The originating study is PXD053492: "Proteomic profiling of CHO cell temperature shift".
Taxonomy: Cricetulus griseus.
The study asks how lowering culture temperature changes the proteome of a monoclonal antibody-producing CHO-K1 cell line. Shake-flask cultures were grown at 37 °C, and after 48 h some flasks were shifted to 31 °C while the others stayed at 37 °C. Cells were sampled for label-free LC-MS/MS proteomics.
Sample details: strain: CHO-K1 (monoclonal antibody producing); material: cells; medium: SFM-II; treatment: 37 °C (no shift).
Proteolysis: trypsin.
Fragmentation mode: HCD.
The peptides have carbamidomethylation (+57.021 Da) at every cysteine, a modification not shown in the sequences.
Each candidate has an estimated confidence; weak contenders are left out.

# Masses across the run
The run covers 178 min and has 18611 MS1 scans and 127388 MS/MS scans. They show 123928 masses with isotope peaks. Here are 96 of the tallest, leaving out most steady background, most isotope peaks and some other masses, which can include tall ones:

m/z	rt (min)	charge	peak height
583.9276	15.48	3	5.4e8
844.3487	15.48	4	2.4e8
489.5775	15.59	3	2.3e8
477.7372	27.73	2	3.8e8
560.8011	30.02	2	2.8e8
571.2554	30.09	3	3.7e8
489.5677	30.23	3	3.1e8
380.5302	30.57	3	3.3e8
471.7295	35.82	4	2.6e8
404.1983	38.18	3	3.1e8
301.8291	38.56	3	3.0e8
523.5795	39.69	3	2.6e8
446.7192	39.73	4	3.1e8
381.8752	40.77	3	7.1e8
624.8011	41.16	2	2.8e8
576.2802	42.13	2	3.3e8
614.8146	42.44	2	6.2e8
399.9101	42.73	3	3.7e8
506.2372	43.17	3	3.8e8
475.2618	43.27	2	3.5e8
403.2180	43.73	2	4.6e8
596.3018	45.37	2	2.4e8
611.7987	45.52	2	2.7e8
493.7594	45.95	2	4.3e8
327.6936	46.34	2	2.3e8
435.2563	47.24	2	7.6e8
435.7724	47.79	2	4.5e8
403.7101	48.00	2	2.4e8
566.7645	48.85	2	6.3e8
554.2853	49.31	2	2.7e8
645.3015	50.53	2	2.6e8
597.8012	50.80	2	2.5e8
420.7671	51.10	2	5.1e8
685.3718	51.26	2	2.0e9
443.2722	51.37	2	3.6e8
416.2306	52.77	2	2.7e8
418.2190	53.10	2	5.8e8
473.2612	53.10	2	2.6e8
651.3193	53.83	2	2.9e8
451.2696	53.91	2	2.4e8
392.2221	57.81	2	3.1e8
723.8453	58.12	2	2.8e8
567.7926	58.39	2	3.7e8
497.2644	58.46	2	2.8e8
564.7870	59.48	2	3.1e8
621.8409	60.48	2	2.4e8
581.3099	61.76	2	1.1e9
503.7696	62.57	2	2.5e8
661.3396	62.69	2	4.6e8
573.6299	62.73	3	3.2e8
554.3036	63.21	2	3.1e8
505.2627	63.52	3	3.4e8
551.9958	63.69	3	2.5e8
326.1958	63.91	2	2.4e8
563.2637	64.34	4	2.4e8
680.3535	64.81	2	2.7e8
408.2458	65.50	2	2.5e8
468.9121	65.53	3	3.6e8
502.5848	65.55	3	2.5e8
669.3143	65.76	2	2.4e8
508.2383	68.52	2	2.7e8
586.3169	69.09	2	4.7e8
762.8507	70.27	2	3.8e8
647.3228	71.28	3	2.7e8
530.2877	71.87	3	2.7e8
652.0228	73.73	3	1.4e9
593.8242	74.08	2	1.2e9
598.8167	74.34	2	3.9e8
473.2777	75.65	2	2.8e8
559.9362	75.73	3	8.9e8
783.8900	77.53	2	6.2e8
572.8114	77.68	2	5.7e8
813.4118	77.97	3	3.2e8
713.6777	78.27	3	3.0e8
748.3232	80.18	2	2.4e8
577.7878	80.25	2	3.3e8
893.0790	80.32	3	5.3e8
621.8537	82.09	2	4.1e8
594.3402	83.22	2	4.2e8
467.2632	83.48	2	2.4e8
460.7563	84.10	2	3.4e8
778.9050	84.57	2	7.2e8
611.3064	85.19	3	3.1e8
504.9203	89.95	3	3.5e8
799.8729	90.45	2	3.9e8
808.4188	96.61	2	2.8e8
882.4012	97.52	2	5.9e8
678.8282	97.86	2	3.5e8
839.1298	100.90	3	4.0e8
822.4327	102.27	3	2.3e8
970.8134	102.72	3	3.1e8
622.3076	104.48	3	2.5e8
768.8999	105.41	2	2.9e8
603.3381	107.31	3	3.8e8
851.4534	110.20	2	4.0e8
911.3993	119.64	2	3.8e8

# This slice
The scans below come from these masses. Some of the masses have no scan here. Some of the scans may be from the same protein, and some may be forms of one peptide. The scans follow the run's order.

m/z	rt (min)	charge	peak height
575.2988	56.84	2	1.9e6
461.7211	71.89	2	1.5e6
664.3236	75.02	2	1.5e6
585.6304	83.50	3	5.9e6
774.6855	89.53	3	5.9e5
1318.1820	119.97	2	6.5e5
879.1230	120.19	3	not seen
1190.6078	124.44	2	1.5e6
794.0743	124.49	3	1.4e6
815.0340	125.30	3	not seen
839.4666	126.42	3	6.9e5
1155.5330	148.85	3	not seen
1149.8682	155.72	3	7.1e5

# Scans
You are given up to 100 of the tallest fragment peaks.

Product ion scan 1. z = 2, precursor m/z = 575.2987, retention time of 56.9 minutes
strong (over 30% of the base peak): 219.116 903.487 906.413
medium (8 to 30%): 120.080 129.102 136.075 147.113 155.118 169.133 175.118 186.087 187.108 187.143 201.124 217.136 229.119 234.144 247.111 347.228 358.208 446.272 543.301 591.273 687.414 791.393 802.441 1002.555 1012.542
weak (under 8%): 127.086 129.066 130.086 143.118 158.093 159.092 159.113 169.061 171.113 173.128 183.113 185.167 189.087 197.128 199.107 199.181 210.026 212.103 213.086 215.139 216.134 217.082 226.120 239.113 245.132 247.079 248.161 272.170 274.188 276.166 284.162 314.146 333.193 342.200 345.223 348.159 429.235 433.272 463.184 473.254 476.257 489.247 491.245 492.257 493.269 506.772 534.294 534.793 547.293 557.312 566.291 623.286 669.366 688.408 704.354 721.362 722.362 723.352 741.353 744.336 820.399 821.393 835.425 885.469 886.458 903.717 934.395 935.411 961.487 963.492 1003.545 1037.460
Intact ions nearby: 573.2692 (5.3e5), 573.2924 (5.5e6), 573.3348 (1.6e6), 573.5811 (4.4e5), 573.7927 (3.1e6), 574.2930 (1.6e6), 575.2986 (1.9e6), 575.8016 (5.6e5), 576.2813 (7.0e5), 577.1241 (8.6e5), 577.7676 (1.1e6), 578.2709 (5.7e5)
Candidates:
1) M(+15.99)VTDIQTAVR | high
Source protein: Prosaposin (A0A8C2M060)
Matched peaks:
158.093 → y1-17
175.118 → y1
183.113 → b2-64
219.116 → a2
247.111 → b2
274.188 → y2
284.162 → b3-64
345.223 → y3
348.159 → b3
429.235 → internal-VTDI
446.272 → y4
463.184 → b4
493.269 → y9-17^2+
543.301 → precursor-64^2+
566.291 → precursor-18^2+
687.414 → y6
802.441 → y7
885.469 → y8-18
886.458 → y8-17
903.487 → y8
1002.555 → y9

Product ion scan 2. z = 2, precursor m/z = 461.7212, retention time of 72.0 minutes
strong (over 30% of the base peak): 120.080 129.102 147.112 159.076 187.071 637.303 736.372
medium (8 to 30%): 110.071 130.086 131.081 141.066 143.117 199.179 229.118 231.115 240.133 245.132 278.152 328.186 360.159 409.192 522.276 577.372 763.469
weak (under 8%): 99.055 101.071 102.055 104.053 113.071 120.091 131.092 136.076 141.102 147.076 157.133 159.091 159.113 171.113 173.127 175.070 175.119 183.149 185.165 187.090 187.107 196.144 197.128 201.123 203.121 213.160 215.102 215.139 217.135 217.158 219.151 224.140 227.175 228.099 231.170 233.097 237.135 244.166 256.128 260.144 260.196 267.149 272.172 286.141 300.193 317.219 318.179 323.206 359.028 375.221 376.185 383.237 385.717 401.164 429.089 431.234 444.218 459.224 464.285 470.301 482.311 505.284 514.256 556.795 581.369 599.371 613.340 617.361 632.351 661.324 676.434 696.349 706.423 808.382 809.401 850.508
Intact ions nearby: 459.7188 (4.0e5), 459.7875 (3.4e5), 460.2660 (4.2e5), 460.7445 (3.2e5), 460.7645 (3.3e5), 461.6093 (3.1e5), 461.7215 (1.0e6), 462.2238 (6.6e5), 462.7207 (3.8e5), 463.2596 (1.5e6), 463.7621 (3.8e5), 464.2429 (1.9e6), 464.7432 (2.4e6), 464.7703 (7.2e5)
Candidates:
1) DAVDLMMK | high
Source protein: Prosaposin (A0A8C2M060)
Matched peaks:
104.053 → M immonium
129.102 → y1-18
130.086 → y1-17
143.117 → internal-AV-28
147.112 → y1
159.076 → a2
171.113 → internal-AV
187.071 → b2
187.107 → internal-VD-28
201.123 → internal-DL-28
215.102 → internal-VD
217.135 → internal-LM-28
229.118 → internal-DL
245.132 → internal-LM
260.144 → y2-18
278.152 → y2
286.141 → b3
328.186 → internal-VDL
360.159 → internal-DLM
401.164 → b4
409.192 → y3
459.224 → internal-VDLM
522.276 → y4
637.303 → y5
736.372 → y6

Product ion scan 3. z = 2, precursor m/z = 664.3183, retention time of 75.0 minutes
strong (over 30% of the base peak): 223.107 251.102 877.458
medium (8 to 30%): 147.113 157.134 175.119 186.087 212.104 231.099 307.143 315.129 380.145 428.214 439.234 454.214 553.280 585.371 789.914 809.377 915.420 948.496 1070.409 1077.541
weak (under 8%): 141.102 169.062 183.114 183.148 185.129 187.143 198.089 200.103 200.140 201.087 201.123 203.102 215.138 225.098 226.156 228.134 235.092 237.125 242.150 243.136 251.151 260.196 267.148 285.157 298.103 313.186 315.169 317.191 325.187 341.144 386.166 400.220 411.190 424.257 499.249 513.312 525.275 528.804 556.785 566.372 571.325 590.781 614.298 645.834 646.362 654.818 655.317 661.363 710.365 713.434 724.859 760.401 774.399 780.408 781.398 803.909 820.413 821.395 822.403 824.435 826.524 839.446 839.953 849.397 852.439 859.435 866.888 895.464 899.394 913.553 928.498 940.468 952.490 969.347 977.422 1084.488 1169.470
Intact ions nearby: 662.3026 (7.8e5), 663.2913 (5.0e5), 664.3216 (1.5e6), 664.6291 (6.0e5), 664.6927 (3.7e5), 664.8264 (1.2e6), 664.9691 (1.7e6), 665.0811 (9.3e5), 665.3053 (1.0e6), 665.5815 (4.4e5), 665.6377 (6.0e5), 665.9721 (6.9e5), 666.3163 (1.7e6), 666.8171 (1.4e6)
Candidates:
1) SYEAPNIVFCK | high
Source protein: Prosaposin (A0A8C2M060)
Matched peaks:
147.113 → y1
200.140 → internal-NI-28
201.087 → internal-EA
212.104 → internal-PN
223.107 → a2
228.134 → internal-NI
251.102 → b2
307.143 → y2
325.187 → internal-PNI
380.145 → b3
424.257 → internal-PNIV
439.234 → y7^2+
454.214 → y3
553.280 → y4
571.325 → internal-PNIVF
655.317 → precursor-18^2+
780.408 → y6
877.458 → y7
948.496 → y8
1077.541 → y9

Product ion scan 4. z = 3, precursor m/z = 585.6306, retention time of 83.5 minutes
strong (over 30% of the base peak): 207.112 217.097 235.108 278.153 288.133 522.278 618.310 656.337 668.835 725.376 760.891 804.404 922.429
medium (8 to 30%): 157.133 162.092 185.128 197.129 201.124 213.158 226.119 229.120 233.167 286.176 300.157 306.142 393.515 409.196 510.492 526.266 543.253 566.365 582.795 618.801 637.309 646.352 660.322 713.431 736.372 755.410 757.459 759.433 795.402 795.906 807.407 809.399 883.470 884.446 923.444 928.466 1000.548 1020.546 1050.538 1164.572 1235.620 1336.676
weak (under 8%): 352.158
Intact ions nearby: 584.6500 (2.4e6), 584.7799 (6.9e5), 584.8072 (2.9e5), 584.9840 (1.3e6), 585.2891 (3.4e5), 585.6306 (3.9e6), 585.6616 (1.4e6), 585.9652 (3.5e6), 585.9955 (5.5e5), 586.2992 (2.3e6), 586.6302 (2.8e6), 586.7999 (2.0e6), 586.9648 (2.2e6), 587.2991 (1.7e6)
Relative to scan 2, this peptide measures about 832.44 Da heavier. The peaks in common include that scan's y2, y3, y4, y5 and y6.
Candidates:
1) FSALTANKDAVDLMMK | high
Source protein: Prosaposin (A0A8C2M060)
Matched peaks:
157.133 → internal-AL-28
185.128 → internal-AL
201.124 → internal-DL-28
207.112 → a2
217.097 → b2-18
229.120 → internal-DL
235.108 → b2
278.153 → y2
286.176 → internal-ALT
288.133 → b3-18
306.142 → b3
409.196 → y3
522.278 → y4
582.795 → y10^2+
618.310 → y11^2+
637.309 → y5
660.322 → y12-17^2+
668.835 → y12^2+
725.376 → y13^2+
736.372 → y6
760.891 → y14^2+
795.402 → y15-18^2+
795.906 → y15-17^2+
804.404 → y15^2+
807.407 → y7
922.429 → y8
1050.538 → y9
1164.572 → y10
1235.620 → y11
1336.676 → y12

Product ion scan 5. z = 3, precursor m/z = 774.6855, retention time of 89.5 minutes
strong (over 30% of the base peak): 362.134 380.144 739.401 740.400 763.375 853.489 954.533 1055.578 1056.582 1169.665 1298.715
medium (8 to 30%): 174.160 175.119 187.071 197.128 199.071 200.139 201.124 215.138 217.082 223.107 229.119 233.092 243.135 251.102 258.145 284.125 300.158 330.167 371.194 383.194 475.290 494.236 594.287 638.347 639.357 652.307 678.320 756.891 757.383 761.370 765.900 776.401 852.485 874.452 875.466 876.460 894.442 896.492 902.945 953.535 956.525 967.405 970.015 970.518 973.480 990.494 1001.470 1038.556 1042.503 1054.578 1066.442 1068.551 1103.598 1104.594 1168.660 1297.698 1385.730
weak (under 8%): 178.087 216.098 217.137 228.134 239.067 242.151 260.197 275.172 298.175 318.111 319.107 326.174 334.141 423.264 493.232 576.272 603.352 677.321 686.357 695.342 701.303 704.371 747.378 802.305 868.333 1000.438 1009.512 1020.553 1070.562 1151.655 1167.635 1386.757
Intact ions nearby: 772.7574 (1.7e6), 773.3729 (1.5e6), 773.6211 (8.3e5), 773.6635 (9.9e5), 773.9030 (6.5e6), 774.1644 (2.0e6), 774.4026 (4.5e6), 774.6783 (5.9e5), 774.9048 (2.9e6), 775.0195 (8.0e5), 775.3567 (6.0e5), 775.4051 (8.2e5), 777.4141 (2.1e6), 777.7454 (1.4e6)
Candidates:
1) GEMSNPGEVCSALNLCQSLQK | fairly high
Source protein: Prosaposin (A0A8C2M060)
Matched peaks:
187.071 → b2
258.145 → y2-17
275.172 → y2
318.111 → b3
475.290 → y4
603.352 → y5
763.375 → y6
802.305 → b8
876.460 → y7
973.480 → y8-17
990.494 → y8
1103.598 → y9
1104.594 → y9 13C
Likely interfering peptide: YSELTTLTSQYIK, 2+, precursor 773.90. Ions: b2 251.102, y2 260.197, b3 380.144, b4 493.232, y5 638.347, y6 739.401, y7 852.485, y8 953.535, y9 1054.578

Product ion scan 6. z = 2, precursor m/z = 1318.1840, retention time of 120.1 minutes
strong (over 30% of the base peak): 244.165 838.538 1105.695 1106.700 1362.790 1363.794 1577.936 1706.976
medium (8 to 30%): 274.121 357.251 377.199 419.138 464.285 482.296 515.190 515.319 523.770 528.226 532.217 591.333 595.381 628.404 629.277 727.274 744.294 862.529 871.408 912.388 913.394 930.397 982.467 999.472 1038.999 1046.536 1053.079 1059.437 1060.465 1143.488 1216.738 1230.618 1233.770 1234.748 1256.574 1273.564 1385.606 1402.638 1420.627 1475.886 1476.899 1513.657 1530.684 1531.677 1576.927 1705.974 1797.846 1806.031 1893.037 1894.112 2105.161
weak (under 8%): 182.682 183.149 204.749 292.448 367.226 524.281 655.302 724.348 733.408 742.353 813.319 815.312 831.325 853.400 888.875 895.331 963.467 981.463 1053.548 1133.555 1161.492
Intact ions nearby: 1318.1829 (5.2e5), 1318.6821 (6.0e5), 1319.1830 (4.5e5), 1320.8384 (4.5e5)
Candidates:
1) LCSGNPDSVETLEQPAVPILSALPK | high
Source protein: Prosaposin (A0A8C2M060)
Matched peaks:
244.165 → y2
274.121 → b2
357.251 → y3
482.296 → internal-PILSA
515.190 → b5-17
515.319 → y5
528.226 → internal-PDSVE
532.217 → b5
595.381 → internal-PILSAL
628.404 → y6
629.277 → b6
727.274 → b7-17
744.294 → b7
813.319 → b8-18
831.325 → b8
838.538 → y8
912.388 → b9-18
913.394 → b9-18 13C
930.397 → b9
1059.437 → b10
1105.695 → y11
1106.700 → y11 13C
1216.738 → y12-17
1233.770 → y12
1273.564 → b12
1362.790 → y13
1363.794 → y13 13C
1385.606 → b13-17
1402.638 → b13
1475.886 → y14
1476.899 → y14 13C
1513.657 → b14-17
1530.684 → b14
1531.677 → b14 13C
1576.927 → y15
1705.974 → y16
1797.846 → b17

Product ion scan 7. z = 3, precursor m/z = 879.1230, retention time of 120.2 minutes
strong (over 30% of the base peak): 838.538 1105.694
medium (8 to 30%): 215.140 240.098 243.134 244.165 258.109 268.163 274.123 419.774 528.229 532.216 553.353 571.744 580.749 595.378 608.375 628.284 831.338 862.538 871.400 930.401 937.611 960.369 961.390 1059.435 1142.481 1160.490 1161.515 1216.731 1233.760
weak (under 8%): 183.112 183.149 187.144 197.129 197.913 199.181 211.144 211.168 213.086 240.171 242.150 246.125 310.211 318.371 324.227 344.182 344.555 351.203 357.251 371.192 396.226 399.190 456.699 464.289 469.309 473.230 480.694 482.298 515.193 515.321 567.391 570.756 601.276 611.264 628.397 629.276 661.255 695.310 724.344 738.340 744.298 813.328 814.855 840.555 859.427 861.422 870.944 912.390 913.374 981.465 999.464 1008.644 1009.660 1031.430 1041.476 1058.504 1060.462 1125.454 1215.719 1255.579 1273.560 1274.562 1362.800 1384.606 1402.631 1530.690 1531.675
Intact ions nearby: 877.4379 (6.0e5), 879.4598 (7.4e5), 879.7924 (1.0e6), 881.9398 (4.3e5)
Same neutral mass as scan 6, in a different charge state and at about the same time. The peaks in common include that scan's y2, y3, y5, y6, y8, y11, y12 and y13.
Candidates:
1) LCSGNPDSVETLEQPAVPILSALPK | high
Source protein: Prosaposin (A0A8C2M060)
Matched peaks:
183.149 → internal-PI-28
187.144 → internal-TL-28
197.129 → internal-VP
211.144 → internal-PI
213.086 → internal-PD
215.140 → internal-TL
240.098 → internal-EQ-18
243.134 → internal-LE
244.165 → y2
246.125 → a2
258.109 → internal-EQ
268.163 → internal-PAV
274.123 → b2
310.211 → internal-VPI
324.227 → internal-PIL
344.182 → internal-ETL
357.251 → y3
371.192 → internal-LEQ
396.226 → internal-QPAV
399.190 → internal-PDSV
419.774 → y8^2+
469.309 → y9^2+
482.298 → internal-PILSA
515.193 → b5-17
515.321 → y5
528.229 → internal-PDSVE
532.216 → b5
553.353 → y11^2+
595.378 → internal-PILSAL
601.276 → a6
608.375 → y12-18^2+
611.264 → b6-18
628.397 → y6
629.276 → b6
744.298 → b7
813.328 → b8-18
831.338 → b8
838.538 → y8
912.390 → b9-18
913.374 → b9-17
930.401 → b9
937.611 → y9
1008.644 → y10
1059.435 → b10
1105.694 → y11
1142.481 → b11-18
1160.490 → b11
1216.731 → y12-17
1233.760 → y12
1255.579 → b12-18
1273.560 → b12
1274.562 → b12 13C
1362.800 → y13
1384.606 → b13-18
1402.631 → b13
1530.690 → b14

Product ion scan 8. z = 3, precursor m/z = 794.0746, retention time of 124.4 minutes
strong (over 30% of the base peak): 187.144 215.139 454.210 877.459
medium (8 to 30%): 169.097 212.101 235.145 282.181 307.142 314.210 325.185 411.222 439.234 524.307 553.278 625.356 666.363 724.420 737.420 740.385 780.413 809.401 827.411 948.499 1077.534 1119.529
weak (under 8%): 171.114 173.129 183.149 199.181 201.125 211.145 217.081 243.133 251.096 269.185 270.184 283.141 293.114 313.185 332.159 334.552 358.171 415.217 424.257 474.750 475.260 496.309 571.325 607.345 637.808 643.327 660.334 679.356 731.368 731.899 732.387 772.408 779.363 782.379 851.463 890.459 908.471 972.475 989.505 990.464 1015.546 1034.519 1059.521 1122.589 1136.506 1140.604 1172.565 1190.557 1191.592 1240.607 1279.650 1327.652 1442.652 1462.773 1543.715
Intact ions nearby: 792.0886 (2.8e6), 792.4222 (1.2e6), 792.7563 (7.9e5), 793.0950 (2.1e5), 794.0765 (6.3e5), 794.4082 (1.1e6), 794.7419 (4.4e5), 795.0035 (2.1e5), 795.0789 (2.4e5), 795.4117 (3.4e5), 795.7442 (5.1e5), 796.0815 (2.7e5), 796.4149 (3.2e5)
Compared with scan 3, this peptide measures about 1052.58 Da heavier. Shared peaks include scan 3's y2, y3, y4, y6, y7, y7^2+, y8 and y9.
Candidates:
1) TLVPALELTDSYEAPNIVFCK | high
Source protein: Prosaposin (A0A8C2M060)
Matched peaks:
169.097 → internal-PA
187.144 → a2
212.101 → internal-PN
215.139 → b2
217.081 → internal-TD
243.133 → internal-LE
282.181 → internal-PAL
283.141 → internal-APN
293.114 → internal-YE
307.142 → y2
314.210 → b3
325.185 → internal-PNI
411.222 → internal-PALE
424.257 → internal-PNIV
439.234 → y7^2+
454.210 → y3
474.750 → y8^2+
524.307 → internal-PALEL
553.278 → y4
571.325 → internal-PNIVF
625.356 → internal-PALELT
666.363 → y5
724.420 → b7
780.413 → y6
877.459 → y7
948.499 → y8
1059.521 → y9-18
1077.534 → y9
1122.589 → b11-18
1140.604 → b11
1240.607 → y10
1327.652 → y11
1442.652 → y12
1543.715 → y13

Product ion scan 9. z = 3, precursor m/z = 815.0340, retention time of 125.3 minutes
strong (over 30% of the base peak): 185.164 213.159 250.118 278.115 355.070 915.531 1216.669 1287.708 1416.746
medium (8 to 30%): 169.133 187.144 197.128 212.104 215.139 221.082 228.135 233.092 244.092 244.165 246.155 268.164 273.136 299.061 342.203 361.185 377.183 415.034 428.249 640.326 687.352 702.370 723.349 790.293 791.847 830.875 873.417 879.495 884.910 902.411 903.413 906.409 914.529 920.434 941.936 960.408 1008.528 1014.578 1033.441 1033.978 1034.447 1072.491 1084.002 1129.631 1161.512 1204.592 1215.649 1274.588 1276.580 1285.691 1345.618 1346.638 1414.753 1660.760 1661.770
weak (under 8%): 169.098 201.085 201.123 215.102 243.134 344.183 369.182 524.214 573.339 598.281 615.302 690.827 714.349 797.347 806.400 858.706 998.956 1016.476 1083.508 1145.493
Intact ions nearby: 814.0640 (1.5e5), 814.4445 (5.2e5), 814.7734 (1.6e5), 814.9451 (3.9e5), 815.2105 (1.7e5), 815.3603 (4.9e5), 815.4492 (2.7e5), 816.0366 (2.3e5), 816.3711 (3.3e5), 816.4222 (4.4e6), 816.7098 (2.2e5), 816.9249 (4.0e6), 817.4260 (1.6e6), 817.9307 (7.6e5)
Candidates:
1) NYVDQYSEVAIQMMMHMQPK | high
Source protein: Prosaposin (A0A8C2M060)
Matched peaks:
244.165 → y2
250.118 → a2
278.115 → b2
377.183 → b3
640.326 → y5
714.349 → y12-17^2+
830.875 → y14^2+
902.411 → y7
903.413 → y15-18^2+
1033.441 → y8
1033.978 → y17^2+
1034.447 → y8 13C
1083.508 → y18^2+
1084.002 → y18^2+ 13C
1161.512 → y9
1274.588 → y10
1345.618 → y11
1660.760 → y14
1661.770 → y14 13C
Likely interfering peptide: VIEASDVVLEVLDAR, 2+, precursor 814.44. Ions: b2 213.159, y2 246.155, b3 342.203, y3 361.185, y5 573.339, b6 615.302, y8 914.529

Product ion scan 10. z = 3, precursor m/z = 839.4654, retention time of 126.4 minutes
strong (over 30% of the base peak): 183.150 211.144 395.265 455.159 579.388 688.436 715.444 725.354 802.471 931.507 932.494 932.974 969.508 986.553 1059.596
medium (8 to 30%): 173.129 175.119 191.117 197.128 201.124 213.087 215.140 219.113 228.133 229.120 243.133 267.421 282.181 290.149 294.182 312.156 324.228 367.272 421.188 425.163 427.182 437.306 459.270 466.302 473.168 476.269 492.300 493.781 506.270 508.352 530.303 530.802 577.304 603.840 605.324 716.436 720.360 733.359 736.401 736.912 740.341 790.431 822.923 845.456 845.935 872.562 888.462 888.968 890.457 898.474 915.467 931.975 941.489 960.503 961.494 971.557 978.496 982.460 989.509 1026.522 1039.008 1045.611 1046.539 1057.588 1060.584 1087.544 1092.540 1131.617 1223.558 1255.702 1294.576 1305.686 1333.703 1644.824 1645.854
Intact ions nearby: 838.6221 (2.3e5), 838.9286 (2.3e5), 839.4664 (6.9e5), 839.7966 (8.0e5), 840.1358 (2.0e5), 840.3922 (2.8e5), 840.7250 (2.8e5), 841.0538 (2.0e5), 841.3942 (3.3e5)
Candidates:
1) LAPLLAPPVPDVDSSLESPTGSLLK | fairly high
Source protein: Inner nuclear membrane protein Man1 (Lemd3, A0A9J7F616)
Matched peaks:
282.181 → b3
294.182 → internal-PPV
312.156 → internal-VPD
324.228 → internal-PLL
367.272 → a4
395.265 → b4
427.182 → internal-PDVD
508.352 → b5
579.388 → b6
715.444 → y7
802.471 → y8
822.923 → y16^2+
872.562 → b9
931.507 → y9
960.503 → y19-18^2+
969.508 → y19^2+
1131.617 → y11
1333.703 → y13
1644.824 → y16

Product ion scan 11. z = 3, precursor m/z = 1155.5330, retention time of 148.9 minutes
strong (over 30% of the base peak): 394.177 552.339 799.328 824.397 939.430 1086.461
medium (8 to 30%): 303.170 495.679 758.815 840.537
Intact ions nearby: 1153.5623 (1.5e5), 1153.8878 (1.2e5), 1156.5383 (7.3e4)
Candidates:
1) ECDDFVSEYEPLLVEILVQVM(+15.99)DPSFVCSK picked at isotope +1 | low
Source protein: Prosaposin (A0A8C2M060), if the peptide is right
Matched peaks:
394.177 → y3
552.339 → internal-PLLVE
824.397 → y7
939.430 → y8
1086.461 → y9

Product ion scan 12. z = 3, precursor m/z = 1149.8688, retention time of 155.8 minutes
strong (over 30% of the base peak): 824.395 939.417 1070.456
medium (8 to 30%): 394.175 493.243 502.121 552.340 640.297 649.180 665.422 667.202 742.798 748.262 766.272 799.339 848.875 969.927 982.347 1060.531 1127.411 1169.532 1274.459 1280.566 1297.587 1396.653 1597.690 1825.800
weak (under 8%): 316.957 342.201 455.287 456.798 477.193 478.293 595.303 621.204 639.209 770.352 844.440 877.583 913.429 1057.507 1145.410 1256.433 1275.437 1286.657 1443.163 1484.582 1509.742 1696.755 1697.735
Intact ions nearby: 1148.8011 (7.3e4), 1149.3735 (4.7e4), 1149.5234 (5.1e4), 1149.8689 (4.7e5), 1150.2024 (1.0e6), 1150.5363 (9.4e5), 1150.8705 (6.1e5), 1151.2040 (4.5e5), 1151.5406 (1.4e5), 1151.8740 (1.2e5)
Candidates:
1) ECDDFVSEYEPLLVEILVQVMDPSFVCSK | high
Source protein: Prosaposin (A0A8C2M060)
Matched peaks:
342.201 → internal-LVE
394.175 → y3
455.287 → internal-LLVE
493.243 → y4
502.121 → b4-18
552.340 → internal-PLLVE
639.209 → a5
640.297 → y11-18^2+
665.422 → internal-PLLVEI
667.202 → b5
748.262 → b6-18
766.272 → b6
824.395 → y7
939.417 → y8
982.347 → b8
1070.456 → y9
1127.411 → b9-18
1145.410 → b9
1169.532 → y10
1256.433 → b10-18
1274.459 → b10
1280.566 → y11-17
1297.587 → y11
1396.653 → y12
1484.582 → b12
1509.742 → y13
1597.690 → b13
1696.755 → b14
1825.800 → b15

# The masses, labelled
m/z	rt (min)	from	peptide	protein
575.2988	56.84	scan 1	M(+15.99)VTDIQTAVR	Prosaposin (A0A8C2M060)
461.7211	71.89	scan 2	DAVDLMMK	Prosaposin (A0A8C2M060)
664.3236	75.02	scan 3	SYEAPNIVFCK	Prosaposin (A0A8C2M060)
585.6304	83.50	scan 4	FSALTANKDAVDLMMK	Prosaposin (A0A8C2M060)
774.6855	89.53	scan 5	GEMSNPGEVCSALNLCQSLQK	Prosaposin (A0A8C2M060)
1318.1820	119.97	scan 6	LCSGNPDSVETLEQPAVPILSALPK	Prosaposin (A0A8C2M060)
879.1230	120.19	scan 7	LCSGNPDSVETLEQPAVPILSALPK	Prosaposin (A0A8C2M060)
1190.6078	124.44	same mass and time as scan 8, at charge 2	TLVPALELTDSYEAPNIVFCK	Prosaposin (A0A8C2M060)
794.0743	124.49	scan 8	TLVPALELTDSYEAPNIVFCK	Prosaposin (A0A8C2M060)
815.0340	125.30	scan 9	NYVDQYSEVAIQMMMHMQPK	Prosaposin (A0A8C2M060)
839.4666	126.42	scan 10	LAPLLAPPVPDVDSSLESPTGSLLK	Lemd3
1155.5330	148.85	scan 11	ECDDFVSEYEPLLVEILVQVM(+15.99)DPSFVCSK picked at isotope +1 (uncertain)	Prosaposin (A0A8C2M060), if the peptide is right
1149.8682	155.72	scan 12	ECDDFVSEYEPLLVEILVQVMDPSFVCSK	Prosaposin (A0A8C2M060)

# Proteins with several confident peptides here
- Scans 1, 2, 3, 4, 5, 6, 7, 8, 9 and 12: 9 peptides of Prosaposin (A0A8C2M060). These scans cover residues 123-143, 204-213, 243-262, 281-301, 310-325, 371-395 and 453-481 of its 518 residues. Scan 11 may belong here too.